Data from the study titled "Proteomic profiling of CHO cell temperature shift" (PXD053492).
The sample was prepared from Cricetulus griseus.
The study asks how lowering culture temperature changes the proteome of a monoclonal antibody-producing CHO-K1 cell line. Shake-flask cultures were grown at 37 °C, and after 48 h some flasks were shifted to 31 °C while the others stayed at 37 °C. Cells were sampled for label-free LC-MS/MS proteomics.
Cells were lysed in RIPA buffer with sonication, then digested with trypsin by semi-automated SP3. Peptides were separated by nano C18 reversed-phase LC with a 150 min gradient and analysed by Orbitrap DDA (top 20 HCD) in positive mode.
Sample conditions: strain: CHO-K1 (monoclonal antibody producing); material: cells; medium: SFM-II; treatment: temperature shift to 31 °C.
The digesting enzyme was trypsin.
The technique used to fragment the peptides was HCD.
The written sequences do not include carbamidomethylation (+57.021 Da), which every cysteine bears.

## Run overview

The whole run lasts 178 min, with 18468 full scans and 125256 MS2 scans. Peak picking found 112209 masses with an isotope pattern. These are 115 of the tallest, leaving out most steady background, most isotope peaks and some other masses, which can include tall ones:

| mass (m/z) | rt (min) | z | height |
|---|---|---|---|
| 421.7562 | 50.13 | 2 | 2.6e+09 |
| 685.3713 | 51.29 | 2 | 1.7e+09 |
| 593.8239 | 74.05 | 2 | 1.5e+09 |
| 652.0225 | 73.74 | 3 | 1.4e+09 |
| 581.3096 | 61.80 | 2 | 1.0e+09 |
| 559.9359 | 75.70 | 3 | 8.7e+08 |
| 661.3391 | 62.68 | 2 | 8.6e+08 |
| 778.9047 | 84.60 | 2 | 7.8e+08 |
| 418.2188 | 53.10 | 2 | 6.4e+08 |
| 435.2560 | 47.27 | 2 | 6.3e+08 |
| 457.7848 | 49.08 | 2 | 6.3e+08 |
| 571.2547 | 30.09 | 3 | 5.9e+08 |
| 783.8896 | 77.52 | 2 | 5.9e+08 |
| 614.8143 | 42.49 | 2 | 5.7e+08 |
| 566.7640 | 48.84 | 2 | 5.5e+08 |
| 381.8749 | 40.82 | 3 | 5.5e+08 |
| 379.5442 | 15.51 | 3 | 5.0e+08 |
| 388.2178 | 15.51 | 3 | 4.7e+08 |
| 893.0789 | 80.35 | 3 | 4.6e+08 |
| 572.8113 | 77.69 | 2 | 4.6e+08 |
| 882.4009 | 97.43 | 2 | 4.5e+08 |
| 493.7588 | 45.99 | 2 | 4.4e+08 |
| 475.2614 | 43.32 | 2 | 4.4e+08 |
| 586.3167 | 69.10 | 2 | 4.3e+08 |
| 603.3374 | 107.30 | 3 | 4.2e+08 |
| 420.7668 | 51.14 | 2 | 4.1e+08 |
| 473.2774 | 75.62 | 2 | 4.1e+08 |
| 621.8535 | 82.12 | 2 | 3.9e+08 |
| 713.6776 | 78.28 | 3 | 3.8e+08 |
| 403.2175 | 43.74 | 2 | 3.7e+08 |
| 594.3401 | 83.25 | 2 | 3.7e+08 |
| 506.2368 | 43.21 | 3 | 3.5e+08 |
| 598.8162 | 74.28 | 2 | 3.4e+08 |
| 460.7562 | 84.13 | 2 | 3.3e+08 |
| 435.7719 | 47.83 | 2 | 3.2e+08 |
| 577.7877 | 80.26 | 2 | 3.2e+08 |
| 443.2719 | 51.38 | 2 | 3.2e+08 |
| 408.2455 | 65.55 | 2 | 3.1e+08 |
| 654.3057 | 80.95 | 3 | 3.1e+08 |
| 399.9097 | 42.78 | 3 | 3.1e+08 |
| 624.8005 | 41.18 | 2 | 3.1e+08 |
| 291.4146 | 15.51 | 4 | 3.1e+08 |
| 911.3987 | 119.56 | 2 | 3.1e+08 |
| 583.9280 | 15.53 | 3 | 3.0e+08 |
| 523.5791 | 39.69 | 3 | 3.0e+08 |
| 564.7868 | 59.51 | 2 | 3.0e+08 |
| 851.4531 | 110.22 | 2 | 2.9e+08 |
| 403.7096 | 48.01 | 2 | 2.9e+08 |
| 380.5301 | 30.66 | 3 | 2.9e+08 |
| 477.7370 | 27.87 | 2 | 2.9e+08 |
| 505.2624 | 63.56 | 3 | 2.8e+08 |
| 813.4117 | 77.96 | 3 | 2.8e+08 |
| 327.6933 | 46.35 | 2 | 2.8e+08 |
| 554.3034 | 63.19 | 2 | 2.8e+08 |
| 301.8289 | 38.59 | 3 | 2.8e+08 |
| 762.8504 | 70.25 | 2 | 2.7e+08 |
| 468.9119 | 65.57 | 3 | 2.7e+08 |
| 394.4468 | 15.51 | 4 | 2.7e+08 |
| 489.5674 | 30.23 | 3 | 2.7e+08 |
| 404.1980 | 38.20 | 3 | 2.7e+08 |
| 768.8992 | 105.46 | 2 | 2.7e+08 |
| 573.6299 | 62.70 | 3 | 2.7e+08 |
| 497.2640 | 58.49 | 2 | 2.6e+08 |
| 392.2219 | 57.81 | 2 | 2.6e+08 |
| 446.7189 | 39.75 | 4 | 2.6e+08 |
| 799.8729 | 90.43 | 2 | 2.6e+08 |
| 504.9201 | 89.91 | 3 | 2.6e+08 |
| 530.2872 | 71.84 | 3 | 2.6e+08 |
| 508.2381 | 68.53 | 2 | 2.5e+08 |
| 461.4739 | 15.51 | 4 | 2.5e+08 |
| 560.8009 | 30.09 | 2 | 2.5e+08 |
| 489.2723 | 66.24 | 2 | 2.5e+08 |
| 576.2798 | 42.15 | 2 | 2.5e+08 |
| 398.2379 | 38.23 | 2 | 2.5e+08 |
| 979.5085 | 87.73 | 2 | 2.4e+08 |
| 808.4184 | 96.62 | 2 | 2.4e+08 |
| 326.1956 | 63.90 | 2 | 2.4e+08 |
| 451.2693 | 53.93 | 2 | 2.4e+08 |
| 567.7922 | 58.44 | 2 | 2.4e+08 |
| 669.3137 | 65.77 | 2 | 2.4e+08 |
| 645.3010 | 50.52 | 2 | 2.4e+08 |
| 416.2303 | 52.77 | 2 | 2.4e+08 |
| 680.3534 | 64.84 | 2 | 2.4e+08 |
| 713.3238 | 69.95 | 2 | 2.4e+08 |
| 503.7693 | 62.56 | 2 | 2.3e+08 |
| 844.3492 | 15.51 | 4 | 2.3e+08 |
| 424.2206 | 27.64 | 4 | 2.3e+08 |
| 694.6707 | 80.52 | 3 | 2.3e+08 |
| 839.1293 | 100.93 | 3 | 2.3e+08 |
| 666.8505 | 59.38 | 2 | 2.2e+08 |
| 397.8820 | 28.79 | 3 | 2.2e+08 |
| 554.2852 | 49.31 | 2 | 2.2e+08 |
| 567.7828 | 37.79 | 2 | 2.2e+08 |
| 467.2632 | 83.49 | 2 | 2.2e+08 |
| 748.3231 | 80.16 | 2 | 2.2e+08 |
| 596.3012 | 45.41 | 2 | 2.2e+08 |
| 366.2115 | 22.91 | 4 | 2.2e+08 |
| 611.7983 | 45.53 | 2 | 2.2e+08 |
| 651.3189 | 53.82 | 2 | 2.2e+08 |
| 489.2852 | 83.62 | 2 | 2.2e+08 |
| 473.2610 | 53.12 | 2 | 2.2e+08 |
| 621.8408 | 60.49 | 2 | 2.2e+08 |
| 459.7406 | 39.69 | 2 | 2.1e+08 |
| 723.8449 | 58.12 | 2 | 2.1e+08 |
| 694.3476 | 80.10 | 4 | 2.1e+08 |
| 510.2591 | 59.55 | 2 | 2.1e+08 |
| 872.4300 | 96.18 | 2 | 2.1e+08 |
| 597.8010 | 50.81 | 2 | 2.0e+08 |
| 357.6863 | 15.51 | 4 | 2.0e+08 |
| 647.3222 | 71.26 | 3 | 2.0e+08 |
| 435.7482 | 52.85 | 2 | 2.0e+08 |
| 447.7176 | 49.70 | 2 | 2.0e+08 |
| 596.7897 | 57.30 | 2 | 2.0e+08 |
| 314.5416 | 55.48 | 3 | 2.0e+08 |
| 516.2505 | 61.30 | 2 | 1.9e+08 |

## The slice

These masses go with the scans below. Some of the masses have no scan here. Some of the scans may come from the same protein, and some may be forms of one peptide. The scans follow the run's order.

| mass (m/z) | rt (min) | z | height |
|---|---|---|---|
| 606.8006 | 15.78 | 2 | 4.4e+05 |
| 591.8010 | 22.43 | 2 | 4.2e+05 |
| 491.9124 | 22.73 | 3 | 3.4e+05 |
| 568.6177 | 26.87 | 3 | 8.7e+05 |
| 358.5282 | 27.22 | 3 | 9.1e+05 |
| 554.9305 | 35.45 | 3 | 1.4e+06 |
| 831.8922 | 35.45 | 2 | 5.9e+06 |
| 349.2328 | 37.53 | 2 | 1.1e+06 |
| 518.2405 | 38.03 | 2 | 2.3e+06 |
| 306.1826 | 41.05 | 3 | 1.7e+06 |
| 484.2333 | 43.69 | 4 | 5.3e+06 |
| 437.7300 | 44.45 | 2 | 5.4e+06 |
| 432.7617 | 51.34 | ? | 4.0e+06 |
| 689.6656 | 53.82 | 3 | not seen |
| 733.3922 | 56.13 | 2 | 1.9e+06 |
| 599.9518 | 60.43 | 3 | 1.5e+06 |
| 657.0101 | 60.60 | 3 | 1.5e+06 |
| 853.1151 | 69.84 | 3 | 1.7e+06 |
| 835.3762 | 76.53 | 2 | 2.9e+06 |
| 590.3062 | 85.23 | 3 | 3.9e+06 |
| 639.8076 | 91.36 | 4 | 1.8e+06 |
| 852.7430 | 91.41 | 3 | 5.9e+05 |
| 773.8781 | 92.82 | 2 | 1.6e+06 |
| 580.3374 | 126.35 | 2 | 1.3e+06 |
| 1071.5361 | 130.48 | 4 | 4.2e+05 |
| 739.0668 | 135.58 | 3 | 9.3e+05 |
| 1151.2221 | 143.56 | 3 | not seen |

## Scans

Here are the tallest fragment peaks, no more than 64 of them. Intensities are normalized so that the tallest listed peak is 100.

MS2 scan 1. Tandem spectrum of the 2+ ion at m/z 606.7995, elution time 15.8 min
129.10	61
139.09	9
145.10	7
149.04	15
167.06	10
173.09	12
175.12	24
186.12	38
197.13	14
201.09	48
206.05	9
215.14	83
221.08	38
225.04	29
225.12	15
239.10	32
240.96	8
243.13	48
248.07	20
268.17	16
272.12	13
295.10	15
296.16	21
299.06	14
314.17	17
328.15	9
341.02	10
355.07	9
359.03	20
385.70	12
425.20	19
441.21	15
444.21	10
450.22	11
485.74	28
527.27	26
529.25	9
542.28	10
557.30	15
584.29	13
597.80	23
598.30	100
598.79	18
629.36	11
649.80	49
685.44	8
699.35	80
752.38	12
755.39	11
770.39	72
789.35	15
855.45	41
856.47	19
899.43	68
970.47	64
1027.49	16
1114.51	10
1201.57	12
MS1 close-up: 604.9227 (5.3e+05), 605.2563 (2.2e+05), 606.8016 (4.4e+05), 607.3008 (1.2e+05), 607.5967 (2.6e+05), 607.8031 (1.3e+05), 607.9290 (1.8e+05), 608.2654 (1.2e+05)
Best match: ELAEATASQHR
Match confidence: near certain, 99%
Protein: Nuclear mitotic apparatus protein 1 (A0A8C2MUW6)
Assigned peaks: 175.12: y1; 527.27: y4; 598.30: y5; 699.35: y6; 770.39: y7; 385.70: y7++; 899.43: y8; 450.22: y8++; 970.47: y9; 485.74: y9++; 542.28: y10++; 243.13: b2; 314.17: b3; 752.38: y7-H2O; 441.21: y8-H2O++; 225.12: b2-H2O; 296.16: b3-H2O; 425.20: b4-H2O; 215.14: a2; 597.80: p-H2O++; 145.10: AT-CO internal; 173.09: AT internal; 201.09: AE internal; 272.12: AEA internal

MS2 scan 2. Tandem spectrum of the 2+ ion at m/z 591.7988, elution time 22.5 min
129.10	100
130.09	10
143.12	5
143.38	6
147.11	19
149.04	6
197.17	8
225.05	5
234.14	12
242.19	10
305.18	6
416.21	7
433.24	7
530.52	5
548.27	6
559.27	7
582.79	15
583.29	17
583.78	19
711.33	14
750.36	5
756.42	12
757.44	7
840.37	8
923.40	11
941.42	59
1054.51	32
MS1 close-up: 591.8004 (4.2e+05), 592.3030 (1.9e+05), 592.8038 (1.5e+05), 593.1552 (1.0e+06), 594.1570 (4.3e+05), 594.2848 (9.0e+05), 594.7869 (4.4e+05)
Best match: KLTEYDQASK
Match confidence: near certain, 99%
Protein: Nuclear mitotic apparatus protein 1 (A0A8C2MUW6)
Assigned peaks: 147.11: y1; 234.14: y2; 305.18: y3; 433.24: y4; 548.27: y5; 711.33: y6; 840.37: y7; 941.42: y8; 1054.51: y9; 242.19: b2; 750.36: b6; 129.10: y1-H2O; 130.09: y1-NH3; 416.21: y4-NH3; 923.40: y8-H2O; 582.79: p-H2O++; 583.29: p-NH3++

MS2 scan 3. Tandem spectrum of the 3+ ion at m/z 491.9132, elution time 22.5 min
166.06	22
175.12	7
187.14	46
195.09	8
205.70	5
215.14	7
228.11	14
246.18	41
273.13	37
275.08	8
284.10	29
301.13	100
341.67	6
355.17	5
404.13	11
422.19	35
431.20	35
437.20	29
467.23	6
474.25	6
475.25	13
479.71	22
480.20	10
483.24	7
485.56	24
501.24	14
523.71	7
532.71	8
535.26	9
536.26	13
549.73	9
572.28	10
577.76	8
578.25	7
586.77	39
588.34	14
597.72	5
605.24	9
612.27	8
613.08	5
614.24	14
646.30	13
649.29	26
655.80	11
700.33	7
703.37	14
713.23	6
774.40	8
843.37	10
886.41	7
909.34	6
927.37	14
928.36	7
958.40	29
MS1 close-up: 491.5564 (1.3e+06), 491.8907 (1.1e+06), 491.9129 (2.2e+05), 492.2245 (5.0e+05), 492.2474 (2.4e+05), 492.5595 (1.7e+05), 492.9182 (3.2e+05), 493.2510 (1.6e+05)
Best match: ERSQAQADLAQEK
Match confidence: very likely, 90%
Protein: Nuclear mitotic apparatus protein 1 (A0A8C2MUW6)
Assigned peaks: 475.25: y4; 588.34: y5; 703.37: y6; 774.40: y7; 501.24: b4; 572.28: b5; 700.33: b6; 886.41: b8; 355.17: b3-H2O; 341.67: b6-H2O++; 655.80: b12-NH3++

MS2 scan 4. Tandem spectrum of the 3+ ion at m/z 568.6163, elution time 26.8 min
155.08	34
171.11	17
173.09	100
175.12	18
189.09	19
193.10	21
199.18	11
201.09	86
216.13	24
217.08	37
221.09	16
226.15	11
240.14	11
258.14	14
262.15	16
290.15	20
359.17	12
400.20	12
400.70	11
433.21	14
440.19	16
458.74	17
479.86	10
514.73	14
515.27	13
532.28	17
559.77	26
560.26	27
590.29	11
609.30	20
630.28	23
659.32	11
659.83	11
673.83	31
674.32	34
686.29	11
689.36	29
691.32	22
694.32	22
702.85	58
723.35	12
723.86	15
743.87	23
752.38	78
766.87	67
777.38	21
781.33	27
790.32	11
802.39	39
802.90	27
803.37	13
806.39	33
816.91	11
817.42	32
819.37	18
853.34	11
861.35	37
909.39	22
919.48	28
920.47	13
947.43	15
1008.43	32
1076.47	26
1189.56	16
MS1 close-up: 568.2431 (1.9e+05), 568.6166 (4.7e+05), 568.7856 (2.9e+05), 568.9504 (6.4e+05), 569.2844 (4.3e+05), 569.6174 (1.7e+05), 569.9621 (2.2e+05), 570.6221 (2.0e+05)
Best match: AEVSKLEQQCQQQK
Match confidence: near certain, 99%
Protein: Nuclear mitotic apparatus protein 1 (A0A8C2MUW6)
Assigned peaks: 691.32: y5; 819.37: y6; 947.43: y7; 1076.47: y8; 1189.56: y9; 659.32: y10++; 702.85: y11++; 752.38: y12++; 816.91: y13++; 201.09: b2; 515.27: b5; 258.14: b5++; 694.32: y11-NH3++; 743.87: y12-NH3++; 173.09: a2; 659.83: y10++ isotope

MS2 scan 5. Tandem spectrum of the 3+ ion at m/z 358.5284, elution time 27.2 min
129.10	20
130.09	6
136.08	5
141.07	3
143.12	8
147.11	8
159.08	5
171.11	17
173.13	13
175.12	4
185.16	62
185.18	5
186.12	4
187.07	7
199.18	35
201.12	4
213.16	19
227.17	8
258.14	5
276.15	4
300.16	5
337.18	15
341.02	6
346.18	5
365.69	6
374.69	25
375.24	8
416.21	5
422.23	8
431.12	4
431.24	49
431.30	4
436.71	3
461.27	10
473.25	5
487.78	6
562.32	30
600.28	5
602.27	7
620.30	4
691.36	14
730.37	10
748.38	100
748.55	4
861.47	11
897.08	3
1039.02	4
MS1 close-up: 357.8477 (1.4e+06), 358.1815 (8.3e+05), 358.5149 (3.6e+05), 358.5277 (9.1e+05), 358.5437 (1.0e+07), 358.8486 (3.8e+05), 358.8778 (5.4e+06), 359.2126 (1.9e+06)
Best match: ILAYTEGLHG
Match confidence: long shot, 30%
Protein: Lipopolysaccharide-responsive and beige-like anchor protein (Lrba, A0A9J7F2H9), if the peptide is right
Assigned peaks: 227.17: b2; 461.27: b4; 562.32: b5; 691.36: b6; 748.38: b7; 861.47: b8; 730.37: b7-H2O; 199.18: a2; 136.08: imm. Y

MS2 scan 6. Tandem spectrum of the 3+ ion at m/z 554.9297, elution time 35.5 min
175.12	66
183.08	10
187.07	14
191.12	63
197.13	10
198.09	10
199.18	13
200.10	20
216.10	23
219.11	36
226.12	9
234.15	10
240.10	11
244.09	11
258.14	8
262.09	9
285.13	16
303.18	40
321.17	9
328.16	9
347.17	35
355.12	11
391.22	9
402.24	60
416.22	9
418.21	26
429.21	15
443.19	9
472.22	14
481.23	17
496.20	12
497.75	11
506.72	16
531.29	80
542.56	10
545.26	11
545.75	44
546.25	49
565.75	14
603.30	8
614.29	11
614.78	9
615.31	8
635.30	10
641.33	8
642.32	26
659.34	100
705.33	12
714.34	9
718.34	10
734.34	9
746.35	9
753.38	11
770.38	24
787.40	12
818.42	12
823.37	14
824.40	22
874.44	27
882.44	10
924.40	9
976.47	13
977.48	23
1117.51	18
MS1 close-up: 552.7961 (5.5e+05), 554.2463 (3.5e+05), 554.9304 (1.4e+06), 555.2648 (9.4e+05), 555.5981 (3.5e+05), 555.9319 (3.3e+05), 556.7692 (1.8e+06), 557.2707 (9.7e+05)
Best match: AFQAQGGESQQEVQR
Match confidence: near certain, 99%
Protein: Nuclear mitotic apparatus protein 1 (A0A8C2MUW6)
Assigned peaks: 175.12: y1; 303.18: y2; 402.24: y3; 531.29: y4; 659.34: y5; 787.40: y6; 874.44: y7; 1117.51: y10; 219.11: b2; 347.17: b3; 418.21: b4; 641.33: y5-H2O; 642.32: y5-NH3; 321.17: y5-H2O++; 770.38: y6-NH3; 429.21: y7-NH3++; 614.29: y11-H2O++; 614.78: y11-NH3++; 714.34: y13-NH3++; 191.12: a2; 187.07: GE internal; 198.09: SQ-H2O internal; 200.10: QA internal; 216.10: SQ internal; 244.09: GGE internal

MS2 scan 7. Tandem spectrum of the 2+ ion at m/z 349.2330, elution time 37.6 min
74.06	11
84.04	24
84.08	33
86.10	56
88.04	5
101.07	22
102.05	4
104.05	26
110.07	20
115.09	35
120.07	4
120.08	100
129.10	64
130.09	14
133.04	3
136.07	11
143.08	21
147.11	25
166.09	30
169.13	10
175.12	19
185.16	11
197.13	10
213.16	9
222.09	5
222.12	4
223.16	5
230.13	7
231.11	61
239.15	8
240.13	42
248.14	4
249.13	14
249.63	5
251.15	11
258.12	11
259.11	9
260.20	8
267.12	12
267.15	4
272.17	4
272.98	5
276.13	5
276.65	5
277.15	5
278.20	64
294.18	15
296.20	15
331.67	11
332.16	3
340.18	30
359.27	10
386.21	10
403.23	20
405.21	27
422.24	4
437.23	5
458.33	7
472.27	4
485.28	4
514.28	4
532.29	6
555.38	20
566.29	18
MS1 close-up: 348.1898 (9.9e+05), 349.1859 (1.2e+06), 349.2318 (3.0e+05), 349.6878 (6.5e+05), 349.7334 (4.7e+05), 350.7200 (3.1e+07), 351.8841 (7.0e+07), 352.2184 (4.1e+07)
Best match: AAPVVLK
Match confidence: near certain, 98%
Protein: Nuclear mitotic apparatus protein 1 (A0A8C2MUW6)
Assigned peaks: 147.11: y1; 260.20: y2; 359.27: y3; 458.33: y4; 555.38: y5; 278.20: y5++; 143.08: b2; 240.13: b3; 129.10: y1-H2O; 130.09: y1-NH3; 222.12: b3-H2O; 115.09: a2; 296.20: PVV internal; 84.08: imm. K-NH3; 86.10: imm. L/I

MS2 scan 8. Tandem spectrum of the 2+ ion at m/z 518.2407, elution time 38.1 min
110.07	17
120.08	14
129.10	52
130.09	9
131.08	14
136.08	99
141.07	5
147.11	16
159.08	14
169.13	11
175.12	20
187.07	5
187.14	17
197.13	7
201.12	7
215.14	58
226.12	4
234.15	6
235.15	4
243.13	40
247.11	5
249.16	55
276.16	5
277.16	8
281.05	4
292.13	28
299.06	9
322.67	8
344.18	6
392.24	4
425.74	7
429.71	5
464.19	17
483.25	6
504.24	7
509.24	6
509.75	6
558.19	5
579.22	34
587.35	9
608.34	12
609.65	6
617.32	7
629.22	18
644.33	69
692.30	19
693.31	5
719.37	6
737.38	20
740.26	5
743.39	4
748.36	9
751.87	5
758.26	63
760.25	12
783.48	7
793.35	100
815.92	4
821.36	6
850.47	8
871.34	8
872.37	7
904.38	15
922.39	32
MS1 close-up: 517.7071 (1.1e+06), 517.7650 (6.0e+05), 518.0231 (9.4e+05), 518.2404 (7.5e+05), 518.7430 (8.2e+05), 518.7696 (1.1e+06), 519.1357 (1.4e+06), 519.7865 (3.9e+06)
Best match: IETLDCER
Match confidence: near certain, 99%
Protein: Nuclear mitotic apparatus protein 1 (A0A8C2MUW6)
Assigned peaks: 175.12: y1; 464.19: y3; 579.22: y4; 692.30: y5; 793.35: y6; 922.39: y7; 243.13: b2; 344.18: b3; 904.38: y7-H2O; 215.14: a2; 509.24: p-H2O++

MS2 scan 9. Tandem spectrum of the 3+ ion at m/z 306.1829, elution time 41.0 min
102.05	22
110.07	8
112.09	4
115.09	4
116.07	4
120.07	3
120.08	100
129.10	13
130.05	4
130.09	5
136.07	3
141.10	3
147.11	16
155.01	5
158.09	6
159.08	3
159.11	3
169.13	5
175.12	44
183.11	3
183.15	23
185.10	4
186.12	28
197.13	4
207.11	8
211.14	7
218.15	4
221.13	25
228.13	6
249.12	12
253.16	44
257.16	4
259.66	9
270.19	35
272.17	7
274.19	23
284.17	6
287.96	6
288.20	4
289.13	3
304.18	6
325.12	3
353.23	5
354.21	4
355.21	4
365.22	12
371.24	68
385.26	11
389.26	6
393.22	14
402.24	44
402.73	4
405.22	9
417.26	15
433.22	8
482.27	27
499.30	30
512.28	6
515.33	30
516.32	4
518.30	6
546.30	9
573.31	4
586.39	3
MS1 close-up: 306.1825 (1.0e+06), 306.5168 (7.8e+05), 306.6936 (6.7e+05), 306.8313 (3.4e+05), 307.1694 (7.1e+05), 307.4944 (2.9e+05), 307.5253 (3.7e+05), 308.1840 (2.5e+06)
Best match: LRFEPVR
Match confidence: near certain, 99%
Protein: Delta(24)-sterol reductase (Dhcr24, A0A8C2N0T1)
Assigned peaks: 175.12: y1; 274.19: y2; 371.24: y3; 186.12: y3++; 270.19: b2; 417.26: b3; 546.30: b4; 158.09: y1-NH3; 257.16: y2-NH3; 353.23: y3-H2O; 354.21: y3-NH3; 482.27: y4-H2O; 393.22: y6-H2O++; 253.16: b2-NH3; 389.26: a3; 518.30: a4; 169.13: PV-CO internal; 197.13: PV internal; 304.18: RF internal; 433.22: RFE internal; 102.05: imm. E; 112.09: imm. R-NH3; 120.08: imm. F

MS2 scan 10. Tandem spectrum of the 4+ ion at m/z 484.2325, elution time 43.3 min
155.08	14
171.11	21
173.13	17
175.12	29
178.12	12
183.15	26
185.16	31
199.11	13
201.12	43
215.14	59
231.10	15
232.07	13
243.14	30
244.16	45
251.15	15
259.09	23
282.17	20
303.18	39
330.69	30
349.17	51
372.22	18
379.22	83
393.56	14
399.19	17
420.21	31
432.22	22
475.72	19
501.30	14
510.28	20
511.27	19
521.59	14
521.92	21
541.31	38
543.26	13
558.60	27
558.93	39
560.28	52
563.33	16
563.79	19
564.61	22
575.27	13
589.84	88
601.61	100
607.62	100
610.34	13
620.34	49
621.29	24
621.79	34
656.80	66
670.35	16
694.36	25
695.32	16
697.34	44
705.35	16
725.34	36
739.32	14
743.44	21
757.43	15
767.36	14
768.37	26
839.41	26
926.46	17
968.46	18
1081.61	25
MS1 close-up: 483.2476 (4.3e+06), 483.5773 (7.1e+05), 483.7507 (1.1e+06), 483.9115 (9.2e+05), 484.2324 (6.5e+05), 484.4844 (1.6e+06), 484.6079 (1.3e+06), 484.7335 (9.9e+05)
Best match: IEELHACIEAAHQEQR
Match confidence: near certain, 99%
Protein: Nuclear mitotic apparatus protein 1 (A0A8C2MUW6)
Assigned peaks: 175.12: y1; 303.18: y2; 432.22: y3; 560.28: y4; 697.34: y5; 349.17: y5++; 768.37: y6; 839.41: y7; 420.21: y7++; 968.46: y8; 621.29: y10++; 656.80: y11++; 725.34: y12++; 521.59: y13+++; 564.61: y14+++; 607.62: y15+++; 243.14: b2; 475.72: y8-H2O++; 215.14: a2; 521.92: y13+++ isotope; 621.79: y10++ isotope

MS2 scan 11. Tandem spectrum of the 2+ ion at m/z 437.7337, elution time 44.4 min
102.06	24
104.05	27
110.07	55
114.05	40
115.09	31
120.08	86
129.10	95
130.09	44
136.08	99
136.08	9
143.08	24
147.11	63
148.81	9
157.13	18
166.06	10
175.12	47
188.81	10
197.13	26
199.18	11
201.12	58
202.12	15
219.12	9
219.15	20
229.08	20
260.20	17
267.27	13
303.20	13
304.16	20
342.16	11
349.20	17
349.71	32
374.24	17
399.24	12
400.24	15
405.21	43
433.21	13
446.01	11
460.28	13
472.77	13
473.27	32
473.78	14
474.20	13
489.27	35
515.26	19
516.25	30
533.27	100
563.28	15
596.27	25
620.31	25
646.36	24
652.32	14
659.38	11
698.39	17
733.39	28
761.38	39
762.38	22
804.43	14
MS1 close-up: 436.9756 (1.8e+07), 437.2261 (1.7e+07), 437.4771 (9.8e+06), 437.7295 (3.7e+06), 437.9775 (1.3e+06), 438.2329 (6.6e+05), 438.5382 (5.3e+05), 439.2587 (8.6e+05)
Best match: LSQLEER
Match confidence: very likely, 90%
Protein: Nuclear mitotic apparatus protein 1 (A0A8C2MUW6)
Assigned peaks: 175.12: y1; 304.16: y2; 433.21: y3; 761.38: y6; 201.12: b2; 102.06: imm. E

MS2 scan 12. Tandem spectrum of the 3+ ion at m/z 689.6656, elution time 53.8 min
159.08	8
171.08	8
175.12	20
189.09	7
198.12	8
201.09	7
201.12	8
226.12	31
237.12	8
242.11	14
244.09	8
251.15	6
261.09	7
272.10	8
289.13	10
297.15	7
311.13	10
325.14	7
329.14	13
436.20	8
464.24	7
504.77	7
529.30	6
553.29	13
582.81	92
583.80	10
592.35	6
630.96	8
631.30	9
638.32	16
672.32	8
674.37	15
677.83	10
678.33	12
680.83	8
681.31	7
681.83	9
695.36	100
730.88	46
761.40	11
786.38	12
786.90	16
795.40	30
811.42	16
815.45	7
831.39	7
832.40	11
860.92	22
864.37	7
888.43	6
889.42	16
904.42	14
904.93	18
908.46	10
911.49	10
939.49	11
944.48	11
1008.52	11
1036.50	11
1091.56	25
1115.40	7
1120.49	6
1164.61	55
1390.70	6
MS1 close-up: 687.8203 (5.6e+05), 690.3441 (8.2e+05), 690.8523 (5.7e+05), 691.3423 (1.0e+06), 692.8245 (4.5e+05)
Best match: ASTSMEAPQPQQHGLEISR
Match confidence: near certain, 99%
Protein: Lipopolysaccharide-responsive and beige-like anchor protein (Lrba, A0A9J7F2H9)
Assigned peaks: 175.12: y1; 674.37: y6; 939.49: y8; 1164.61: y10; 582.81: y10++; 695.36: y12++; 730.88: y13++; 795.40: y14++; 860.92: y15++; 159.08: b2; 638.32: y11-NH3++; 786.90: y14-NH3++; 242.11: b3-H2O; 329.14: b4-H2O; 171.08: ST-H2O internal; 189.09: ST internal; 198.12: PQ-CO internal; 201.09: EA internal; 201.12: IS internal; 226.12: PQ internal; 261.09: ME internal; 297.15: APQ internal

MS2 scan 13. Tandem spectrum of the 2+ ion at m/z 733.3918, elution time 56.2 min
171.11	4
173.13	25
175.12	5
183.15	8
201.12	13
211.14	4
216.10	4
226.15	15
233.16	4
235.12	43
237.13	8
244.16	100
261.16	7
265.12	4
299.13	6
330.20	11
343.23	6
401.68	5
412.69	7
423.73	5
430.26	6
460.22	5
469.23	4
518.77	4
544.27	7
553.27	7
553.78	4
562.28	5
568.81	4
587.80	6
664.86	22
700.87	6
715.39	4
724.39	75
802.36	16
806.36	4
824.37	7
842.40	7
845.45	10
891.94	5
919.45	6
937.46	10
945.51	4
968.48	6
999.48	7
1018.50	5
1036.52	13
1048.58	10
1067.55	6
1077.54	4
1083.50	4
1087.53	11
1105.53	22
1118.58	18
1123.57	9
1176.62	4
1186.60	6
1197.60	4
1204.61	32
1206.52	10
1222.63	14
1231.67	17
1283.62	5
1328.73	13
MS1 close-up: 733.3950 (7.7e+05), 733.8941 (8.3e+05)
Best match: HPLSTQCLVSVPK
Match confidence: near certain, 99%
Protein: Nuclear mitotic apparatus protein 1 (A0A8C2MUW6)
Assigned peaks: 244.16: y2; 343.23: y3; 430.26: y4; 1118.58: y10; 1231.67: y11; 1328.73: y12; 664.86: y12++; 235.12: b2; 824.37: b7; 412.69: b7++; 937.46: b8; 469.23: b8++; 1036.52: b9; 518.77: b9++; 1123.57: b10; 562.28: b10++; 1222.63: b11; 226.15: y2-H2O; 330.20: b3-H2O; 806.36: b7-H2O; 919.45: b8-H2O; 460.22: b8-H2O++; 1018.50: b9-H2O; 1105.53: b10-H2O; 553.27: b10-H2O++; 1204.61: b11-H2O; 724.39: p-H2O++; 173.13: LS-CO internal; 183.15: PL-CO internal; 201.12: LS internal; 211.14: PL internal

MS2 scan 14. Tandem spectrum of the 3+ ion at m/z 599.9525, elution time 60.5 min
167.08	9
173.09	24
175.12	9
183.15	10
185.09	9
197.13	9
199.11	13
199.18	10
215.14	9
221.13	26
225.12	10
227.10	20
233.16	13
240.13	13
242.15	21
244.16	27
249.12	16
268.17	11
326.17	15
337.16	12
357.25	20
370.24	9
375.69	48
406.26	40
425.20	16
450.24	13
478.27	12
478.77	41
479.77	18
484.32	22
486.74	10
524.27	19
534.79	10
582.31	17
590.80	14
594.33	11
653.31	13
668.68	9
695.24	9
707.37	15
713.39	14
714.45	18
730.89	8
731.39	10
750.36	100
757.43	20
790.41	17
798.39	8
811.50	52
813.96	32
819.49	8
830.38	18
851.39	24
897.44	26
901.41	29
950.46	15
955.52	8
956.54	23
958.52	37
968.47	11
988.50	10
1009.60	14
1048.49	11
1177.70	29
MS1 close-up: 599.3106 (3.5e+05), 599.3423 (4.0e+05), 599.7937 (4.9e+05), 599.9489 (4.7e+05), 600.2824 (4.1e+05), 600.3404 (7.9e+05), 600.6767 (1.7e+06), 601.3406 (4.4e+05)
Best match: KQLGCQDAFPEVYDK
Match confidence: near certain, 99%
Protein: Delta(24)-sterol reductase (Dhcr24, A0A8C2N0T1)
Assigned peaks: 425.20: y3; 524.27: y4; 653.31: y5; 750.36: y6; 375.69: y6++; 897.44: y7; 968.47: y8; 370.24: b3; 830.38: b7; 901.41: b8; 1048.49: b9; 950.46: y8-H2O; 240.13: b2-NH3; 326.17: PEV internal
Probably co-isolated: ATLAQHPAPTPLANAVVK [z=3] - 173.09: b2; 714.45: y7; 790.41: b8; 811.50: y8; 1009.60: y10; 1177.70: y12

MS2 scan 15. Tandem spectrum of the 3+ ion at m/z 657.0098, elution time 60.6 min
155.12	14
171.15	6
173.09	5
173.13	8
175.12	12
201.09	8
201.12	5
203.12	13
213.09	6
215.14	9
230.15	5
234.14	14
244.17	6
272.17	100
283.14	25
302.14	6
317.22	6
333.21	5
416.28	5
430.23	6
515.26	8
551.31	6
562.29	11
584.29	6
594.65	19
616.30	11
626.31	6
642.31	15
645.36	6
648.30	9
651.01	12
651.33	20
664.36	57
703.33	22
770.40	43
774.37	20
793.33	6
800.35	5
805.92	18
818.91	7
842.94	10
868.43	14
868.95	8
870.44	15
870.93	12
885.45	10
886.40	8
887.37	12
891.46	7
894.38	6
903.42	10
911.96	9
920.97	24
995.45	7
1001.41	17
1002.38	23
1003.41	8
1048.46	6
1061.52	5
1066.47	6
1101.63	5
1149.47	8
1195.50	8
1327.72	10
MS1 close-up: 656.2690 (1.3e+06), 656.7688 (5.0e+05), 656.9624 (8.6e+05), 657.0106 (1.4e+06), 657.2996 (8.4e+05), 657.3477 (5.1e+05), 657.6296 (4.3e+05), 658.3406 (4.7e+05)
Best match: KTEAPDPEVEALRAEVSK
Match confidence: near certain, 99%
Protein: Nuclear mitotic apparatus protein 1 (A0A8C2MUW6)
Assigned peaks: 234.14: y2; 333.21: y3; 1101.63: y10; 551.31: y10++; 1327.72: y12; 664.36: y12++; 770.40: y14++; 805.92: y15++; 870.44: y16++; 920.97: y17++; 230.15: b2; 430.23: b4; 642.31: b6; 584.29: b11++; 818.91: b15++; 911.96: b17++; 651.01: p-H2O+++; 651.33: p-NH3+++; 302.14: TEA internal

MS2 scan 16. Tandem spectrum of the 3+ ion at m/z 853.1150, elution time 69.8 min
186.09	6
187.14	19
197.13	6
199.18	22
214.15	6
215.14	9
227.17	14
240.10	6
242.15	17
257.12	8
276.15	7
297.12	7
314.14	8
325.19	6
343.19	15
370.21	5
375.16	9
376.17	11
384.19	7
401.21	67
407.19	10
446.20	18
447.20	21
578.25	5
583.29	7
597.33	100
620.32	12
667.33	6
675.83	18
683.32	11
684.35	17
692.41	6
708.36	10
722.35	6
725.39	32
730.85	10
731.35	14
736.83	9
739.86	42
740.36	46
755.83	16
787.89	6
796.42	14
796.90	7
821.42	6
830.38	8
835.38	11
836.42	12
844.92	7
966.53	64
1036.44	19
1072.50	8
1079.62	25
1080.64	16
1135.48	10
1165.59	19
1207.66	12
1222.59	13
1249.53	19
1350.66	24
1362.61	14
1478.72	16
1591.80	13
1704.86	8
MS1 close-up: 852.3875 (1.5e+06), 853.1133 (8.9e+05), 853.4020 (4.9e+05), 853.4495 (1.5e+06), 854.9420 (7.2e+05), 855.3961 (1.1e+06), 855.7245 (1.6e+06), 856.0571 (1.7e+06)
Best match: IINTIHNTEEGQQILQQPVPER
Match confidence: near certain, 99%
Protein: Nuclear mitotic apparatus protein 1 (A0A8C2MUW6)
Assigned peaks: 401.21: y3; 597.33: y5; 725.39: y6; 966.53: y8; 1079.62: y9; 1207.66: y10; 227.17: b2; 692.41: b6; 1165.59: b10; 583.29: b10++; 1222.59: b11; 1350.66: b12; 675.83: b12++; 1478.72: b13; 739.86: b13++; 1591.80: b14; 384.19: y3-NH3; 708.36: y6-NH3; 836.42: y7-NH3; 667.33: b12-NH3++; 730.85: b13-H2O++; 731.35: b13-NH3++; 787.89: b14-NH3++; 199.18: a2; 186.09: GQ internal; 197.13: PV internal; 214.15: QI-CO internal; 242.15: QI internal; 257.12: QQ internal; 314.14: GQQ internal; 325.19: QPV internal; 370.21: QQI internal
Probably co-isolated: TIQLNVCNDEEIEK [z=2] - 215.14: b2; 276.15: y2; 343.19: b3; 1135.48: y9; 1249.53: y10; 1362.61: y11

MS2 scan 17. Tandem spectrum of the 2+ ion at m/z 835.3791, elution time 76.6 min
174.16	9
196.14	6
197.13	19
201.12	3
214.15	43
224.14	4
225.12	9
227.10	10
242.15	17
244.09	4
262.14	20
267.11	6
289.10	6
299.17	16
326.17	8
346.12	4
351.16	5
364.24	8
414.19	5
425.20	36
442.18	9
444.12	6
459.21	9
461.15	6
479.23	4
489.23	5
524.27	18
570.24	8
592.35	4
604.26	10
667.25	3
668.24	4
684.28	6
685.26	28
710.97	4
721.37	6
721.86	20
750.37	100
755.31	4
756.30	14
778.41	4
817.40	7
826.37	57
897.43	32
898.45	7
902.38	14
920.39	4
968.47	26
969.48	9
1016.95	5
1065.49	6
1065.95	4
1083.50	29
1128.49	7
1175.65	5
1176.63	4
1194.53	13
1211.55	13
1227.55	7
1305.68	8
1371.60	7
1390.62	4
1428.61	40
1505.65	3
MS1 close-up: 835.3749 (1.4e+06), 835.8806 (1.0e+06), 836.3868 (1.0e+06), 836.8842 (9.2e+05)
Against scan 14, the neutral mass is about 128.09 Da lighter. Shared peaks include that scan's y3, y4, y6, y7 and y8. Moved by the same mass: scan 14's b3 to 242.15 (b2 here), b9 to 920.39 (b8 here).
Best match: QLGCQDAFPEVYDK
Match confidence: near certain, 99%
Protein: Delta(24)-sterol reductase (Dhcr24, A0A8C2N0T1)
Assigned peaks: 262.14: y2; 425.20: y3; 524.27: y4; 750.37: y6; 897.43: y7; 968.47: y8; 1083.50: y9; 1211.55: y10; 1371.60: y11; 1428.61: y12; 242.15: b2; 299.17: b3; 459.21: b4; 920.39: b8; 1065.49: y9-H2O; 1194.53: y10-NH3; 224.14: b2-H2O; 225.12: b2-NH3; 442.18: b4-NH3; 570.24: b5-NH3; 684.28: b6-H2O; 685.26: b6-NH3; 755.31: b7-H2O; 756.30: b7-NH3; 902.38: b8-H2O; 1128.49: b10-H2O; 1227.55: b11-H2O; 1390.62: b12-H2O; 1505.65: b13-H2O; 214.15: a2; 826.37: p-H2O++; 227.10: PE internal; 244.09: QD internal; 326.17: PEV internal; 346.12: GCQ internal; 461.15: GCQD internal; 489.23: PEVY internal; 604.26: PEVYD internal

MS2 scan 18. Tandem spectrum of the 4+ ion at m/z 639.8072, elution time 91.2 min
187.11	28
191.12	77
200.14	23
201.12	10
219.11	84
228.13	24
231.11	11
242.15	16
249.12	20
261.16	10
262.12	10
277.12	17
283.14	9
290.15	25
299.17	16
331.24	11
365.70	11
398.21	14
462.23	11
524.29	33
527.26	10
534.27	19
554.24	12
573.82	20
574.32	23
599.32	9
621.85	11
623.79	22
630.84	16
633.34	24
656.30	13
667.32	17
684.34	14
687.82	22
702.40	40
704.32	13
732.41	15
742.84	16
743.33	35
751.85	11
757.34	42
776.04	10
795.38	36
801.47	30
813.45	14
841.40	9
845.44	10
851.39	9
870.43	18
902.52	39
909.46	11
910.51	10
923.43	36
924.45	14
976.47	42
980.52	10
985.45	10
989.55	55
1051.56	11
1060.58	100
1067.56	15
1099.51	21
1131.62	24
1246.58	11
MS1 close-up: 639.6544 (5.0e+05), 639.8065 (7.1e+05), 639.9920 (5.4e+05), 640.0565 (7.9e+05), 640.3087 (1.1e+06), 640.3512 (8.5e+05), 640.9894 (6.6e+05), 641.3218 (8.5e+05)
Best match: EFASHLQQLQGAFNDLTEEHNK
Match confidence: near certain, 99%
Protein: Nuclear mitotic apparatus protein 1 (A0A8C2MUW6)
Assigned peaks: 261.16: y2; 398.21: y3; 527.26: y4; 656.30: y5; 757.34: y6; 870.43: y7; 985.45: y8; 1099.51: y9; 1246.58: y10; 623.79: y10++; 687.82: y12++; 751.85: y13++; 277.12: b2; 742.84: y13-H2O++; 743.33: y13-NH3++; 554.24: b5-H2O; 667.32: b6-H2O; 795.38: b7-H2O; 923.43: b8-H2O; 462.23: b8-H2O++; 249.12: a2; 299.17: LQG internal
Probably co-isolated: FAASTVEEILAK [z=2] - 219.11: b2; 290.15: b3; 331.24: y3; 702.40: y6; 801.47: y7; 902.52: y8; 989.55: y9; 1060.58: y10; 1131.62: y11

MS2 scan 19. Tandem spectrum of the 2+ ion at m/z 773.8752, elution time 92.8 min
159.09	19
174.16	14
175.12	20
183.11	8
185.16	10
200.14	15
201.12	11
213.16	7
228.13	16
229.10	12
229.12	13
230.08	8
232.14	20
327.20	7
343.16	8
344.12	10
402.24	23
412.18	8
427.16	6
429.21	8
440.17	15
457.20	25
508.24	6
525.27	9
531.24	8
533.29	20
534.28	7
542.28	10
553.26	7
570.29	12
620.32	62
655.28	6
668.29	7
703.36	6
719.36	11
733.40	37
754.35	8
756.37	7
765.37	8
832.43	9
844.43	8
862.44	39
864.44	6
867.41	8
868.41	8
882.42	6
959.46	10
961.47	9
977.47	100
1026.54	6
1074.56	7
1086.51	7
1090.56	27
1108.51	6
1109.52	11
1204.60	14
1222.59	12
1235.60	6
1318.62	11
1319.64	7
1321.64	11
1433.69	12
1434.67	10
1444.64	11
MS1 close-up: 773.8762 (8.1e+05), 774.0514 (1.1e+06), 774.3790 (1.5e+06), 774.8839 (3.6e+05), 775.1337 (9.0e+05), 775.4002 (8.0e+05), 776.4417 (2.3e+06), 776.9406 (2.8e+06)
Best match: IDNNLDELSMGLGR
Match confidence: near certain, 99%
Protein: Synaptosomal-associated protein 29 (Snap29, A0A8C2MKB7)
Assigned peaks: 175.12: y1; 232.14: y2; 402.24: y4; 533.29: y5; 620.32: y6; 733.40: y7; 862.44: y8; 977.47: y9; 1090.56: y10; 1204.60: y11; 229.12: b2; 343.16: b3; 457.20: b4; 570.29: b5; 844.43: y8-H2O; 959.46: y9-H2O; 440.17: b4-NH3; 553.26: b5-NH3; 201.12: a2; 429.21: a4; 765.37: p-NH3++; 200.14: NL-CO internal; 228.13: NL internal; 230.08: DN internal; 344.12: DNN internal

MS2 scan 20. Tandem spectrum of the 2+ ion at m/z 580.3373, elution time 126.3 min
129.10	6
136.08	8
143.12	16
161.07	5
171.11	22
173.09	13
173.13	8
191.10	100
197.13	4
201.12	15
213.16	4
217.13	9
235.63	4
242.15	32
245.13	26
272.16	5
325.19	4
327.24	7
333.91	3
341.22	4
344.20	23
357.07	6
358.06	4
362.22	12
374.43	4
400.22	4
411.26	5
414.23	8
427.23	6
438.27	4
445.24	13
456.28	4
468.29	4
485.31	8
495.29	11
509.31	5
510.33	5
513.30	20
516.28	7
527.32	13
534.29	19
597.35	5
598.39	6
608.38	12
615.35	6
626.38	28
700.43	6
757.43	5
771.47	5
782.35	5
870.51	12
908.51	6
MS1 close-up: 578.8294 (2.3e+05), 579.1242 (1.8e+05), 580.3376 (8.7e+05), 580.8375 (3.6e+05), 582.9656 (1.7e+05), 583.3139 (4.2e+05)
Best match: KSPTLVKACR
Match confidence: long shot, 30%
Protein: C-myc promoter-binding protein (Dennd4a, A0A9J7FV23), if the peptide is right
Assigned peaks: 534.29: y4; 516.28: y9++; 414.23: b4; 527.32: b5; 626.38: b6; 509.31: b5-H2O; 608.38: b6-H2O; 598.39: a6

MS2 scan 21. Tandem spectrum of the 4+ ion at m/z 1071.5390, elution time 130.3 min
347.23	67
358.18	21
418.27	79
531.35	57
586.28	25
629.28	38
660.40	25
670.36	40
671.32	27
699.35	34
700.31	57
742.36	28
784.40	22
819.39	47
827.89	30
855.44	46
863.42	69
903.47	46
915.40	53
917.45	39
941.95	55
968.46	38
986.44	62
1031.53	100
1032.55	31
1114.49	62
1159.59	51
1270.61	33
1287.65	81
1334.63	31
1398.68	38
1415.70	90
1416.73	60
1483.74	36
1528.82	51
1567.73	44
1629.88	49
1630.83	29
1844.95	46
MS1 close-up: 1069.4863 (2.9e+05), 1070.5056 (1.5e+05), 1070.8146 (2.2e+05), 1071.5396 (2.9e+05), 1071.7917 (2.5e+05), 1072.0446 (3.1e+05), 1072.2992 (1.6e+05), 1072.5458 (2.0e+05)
Best match: EELEQASQAQGAQLTAQVASLTALNTTLQQQQDQELASLK
Match confidence: very likely, 90%
Protein: Nuclear mitotic apparatus protein 1 (A0A8C2MUW6)
Assigned peaks: 347.23: y3; 418.27: y4; 531.35: y5; 660.40: y6; 903.47: y8; 1031.53: y9; 1159.59: y10; 1287.65: y11; 1415.70: y12; 1528.82: y13; 1844.95: y16; 629.28: b5; 700.31: b6; 915.40: b8; 986.44: b9; 1114.49: b10; 1270.61: y11-NH3; 1398.68: y12-NH3; 699.35: y12-H2O++; 1567.73: b15-NH3

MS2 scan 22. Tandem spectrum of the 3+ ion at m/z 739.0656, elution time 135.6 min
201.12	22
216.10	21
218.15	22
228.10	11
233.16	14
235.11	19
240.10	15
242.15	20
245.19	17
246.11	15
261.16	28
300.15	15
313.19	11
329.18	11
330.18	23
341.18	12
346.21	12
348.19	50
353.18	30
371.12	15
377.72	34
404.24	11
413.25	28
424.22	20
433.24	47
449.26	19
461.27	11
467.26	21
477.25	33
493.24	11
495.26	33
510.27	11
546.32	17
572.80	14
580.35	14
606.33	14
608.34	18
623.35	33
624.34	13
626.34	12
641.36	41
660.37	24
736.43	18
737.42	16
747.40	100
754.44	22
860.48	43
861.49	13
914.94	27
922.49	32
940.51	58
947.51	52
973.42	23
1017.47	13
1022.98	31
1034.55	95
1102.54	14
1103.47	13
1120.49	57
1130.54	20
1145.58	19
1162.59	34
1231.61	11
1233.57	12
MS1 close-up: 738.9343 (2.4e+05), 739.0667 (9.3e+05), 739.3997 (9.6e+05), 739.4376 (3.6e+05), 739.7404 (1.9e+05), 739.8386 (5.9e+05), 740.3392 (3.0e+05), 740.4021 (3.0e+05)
Best match: QQLASLIADLQSSISNLSQAK
Match confidence: near certain, 99%
Protein: Nuclear mitotic apparatus protein 1 (A0A8C2MUW6)
Assigned peaks: 218.15: y2; 346.21: y3; 433.24: y4; 546.32: y5; 660.37: y6; 747.40: y7; 860.48: y8; 947.51: y9; 1034.55: y10; 1162.59: y11; 641.36: b6; 754.44: b7; 940.51: b9; 201.12: y2-NH3; 329.18: y3-NH3; 1145.58: y11-NH3; 572.80: y11-H2O++; 240.10: b2-NH3; 353.18: b3-NH3; 424.22: b4-NH3; 510.27: b5-H2O; 623.35: b6-H2O; 736.43: b7-H2O; 737.42: b7-NH3; 922.49: b9-H2O; 216.10: QS internal; 242.15: QL internal; 300.15: IAD internal; 313.19: QLA internal

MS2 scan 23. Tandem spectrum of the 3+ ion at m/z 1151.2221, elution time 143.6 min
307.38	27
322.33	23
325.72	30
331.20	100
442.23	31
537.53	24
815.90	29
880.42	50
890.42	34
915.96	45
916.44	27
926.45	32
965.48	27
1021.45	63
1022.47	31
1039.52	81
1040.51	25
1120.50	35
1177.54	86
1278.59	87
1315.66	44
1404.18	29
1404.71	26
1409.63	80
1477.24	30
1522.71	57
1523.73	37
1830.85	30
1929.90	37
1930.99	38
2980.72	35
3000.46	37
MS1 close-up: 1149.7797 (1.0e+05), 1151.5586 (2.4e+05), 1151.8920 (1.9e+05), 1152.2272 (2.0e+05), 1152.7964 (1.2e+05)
Best match: LENHFVEGLLYSLDEAVIMTGVMTDDVEPSK
Match confidence: very likely, 90%
Protein: Delta(24)-sterol reductase (Dhcr24, A0A8C2N0T1)
Assigned peaks: 331.20: y3; 890.42: y8; 1021.45: y9; 1120.50: y10; 1177.54: y11; 1278.59: y12; 1409.63: y13; 1522.71: y14; 926.45: b8; 1039.52: b9; 1315.66: b11; 815.90: b14++; 880.42: b15++; 915.96: b16++; 965.48: b17++; 442.23: y4-H2O

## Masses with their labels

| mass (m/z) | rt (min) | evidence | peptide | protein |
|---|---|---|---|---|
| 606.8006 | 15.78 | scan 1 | ELAEATASQHR | Nuclear mitotic apparatus protein 1 (A0A8C2MUW6) |
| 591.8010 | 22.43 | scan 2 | KLTEYDQASK | Nuclear mitotic apparatus protein 1 (A0A8C2MUW6) |
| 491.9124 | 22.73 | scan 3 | ERSQAQADLAQEK | Nuclear mitotic apparatus protein 1 (A0A8C2MUW6) |
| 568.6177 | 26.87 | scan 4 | AEVSKLEQQCQQQK | Nuclear mitotic apparatus protein 1 (A0A8C2MUW6) |
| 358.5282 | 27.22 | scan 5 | ILAYTEGLHG (only a guess) | Lrba, if the peptide is right |
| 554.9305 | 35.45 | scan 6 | AFQAQGGESQQEVQR | Nuclear mitotic apparatus protein 1 (A0A8C2MUW6) |
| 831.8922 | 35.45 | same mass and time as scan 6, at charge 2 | AFQAQGGESQQEVQR | Nuclear mitotic apparatus protein 1 (A0A8C2MUW6) |
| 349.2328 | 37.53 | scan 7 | AAPVVLK | Nuclear mitotic apparatus protein 1 (A0A8C2MUW6) |
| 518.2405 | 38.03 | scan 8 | IETLDCER | Nuclear mitotic apparatus protein 1 (A0A8C2MUW6) |
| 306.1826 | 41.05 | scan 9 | LRFEPVR | Dhcr24 |
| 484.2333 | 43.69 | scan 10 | IEELHACIEAAHQEQR | Nuclear mitotic apparatus protein 1 (A0A8C2MUW6) |
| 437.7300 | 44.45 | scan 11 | LSQLEER | Nuclear mitotic apparatus protein 1 (A0A8C2MUW6) |
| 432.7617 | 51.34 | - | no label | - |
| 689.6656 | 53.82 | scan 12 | ASTSMEAPQPQQHGLEISR | Lrba |
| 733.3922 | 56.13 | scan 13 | HPLSTQCLVSVPK | Nuclear mitotic apparatus protein 1 (A0A8C2MUW6) |
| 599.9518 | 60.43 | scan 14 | KQLGCQDAFPEVYDK | Dhcr24 |
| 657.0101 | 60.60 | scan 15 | KTEAPDPEVEALRAEVSK | Nuclear mitotic apparatus protein 1 (A0A8C2MUW6) |
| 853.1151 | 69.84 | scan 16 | IINTIHNTEEGQQILQQPVPER | Nuclear mitotic apparatus protein 1 (A0A8C2MUW6) |
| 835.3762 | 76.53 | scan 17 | QLGCQDAFPEVYDK | Dhcr24 |
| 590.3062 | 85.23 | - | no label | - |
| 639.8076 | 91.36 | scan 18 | EFASHLQQLQGAFNDLTEEHNK | Nuclear mitotic apparatus protein 1 (A0A8C2MUW6) |
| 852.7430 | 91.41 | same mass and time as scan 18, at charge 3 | EFASHLQQLQGAFNDLTEEHNK | Nuclear mitotic apparatus protein 1 (A0A8C2MUW6) |
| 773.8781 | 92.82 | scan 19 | IDNNLDELSMGLGR | Snap29 |
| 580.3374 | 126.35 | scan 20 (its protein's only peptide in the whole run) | KSPTLVKACR (only a guess) | Dennd4a, if the peptide is right (rests on one peptide) |
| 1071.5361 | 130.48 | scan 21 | EELEQASQAQGAQLTAQVASLTALNTTLQQQQDQELASLK | Nuclear mitotic apparatus protein 1 (A0A8C2MUW6) |
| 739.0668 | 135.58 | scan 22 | QQLASLIADLQSSISNLSQAK | Nuclear mitotic apparatus protein 1 (A0A8C2MUW6) |
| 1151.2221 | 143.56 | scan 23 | LENHFVEGLLYSLDEAVIMTGVMTDDVEPSK | Dhcr24 |

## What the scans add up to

- Scans 1, 2, 3, 4, 6, 7, 8, 10, 11, 13, 15, 16, 18, 21 and 22: 15 peptides of Nuclear mitotic apparatus protein 1 (A0A8C2MUW6). These scans cover residues 39-60, 74-86, 327-348, 385-391, 434-441, 460-520, 647-662, 783-793, 1002-1014, 1114-1140, 1557-1566, 1574-1588 and 2034-2040 of its 2110 residues.
- Scans 9, 14, 17 and 23: 4 peptides of Delta(24)-sterol reductase (Dhcr24, A0A8C2N0T1). These scans cover residues 240-246, 262-292 and 495-509 of its 516 residues.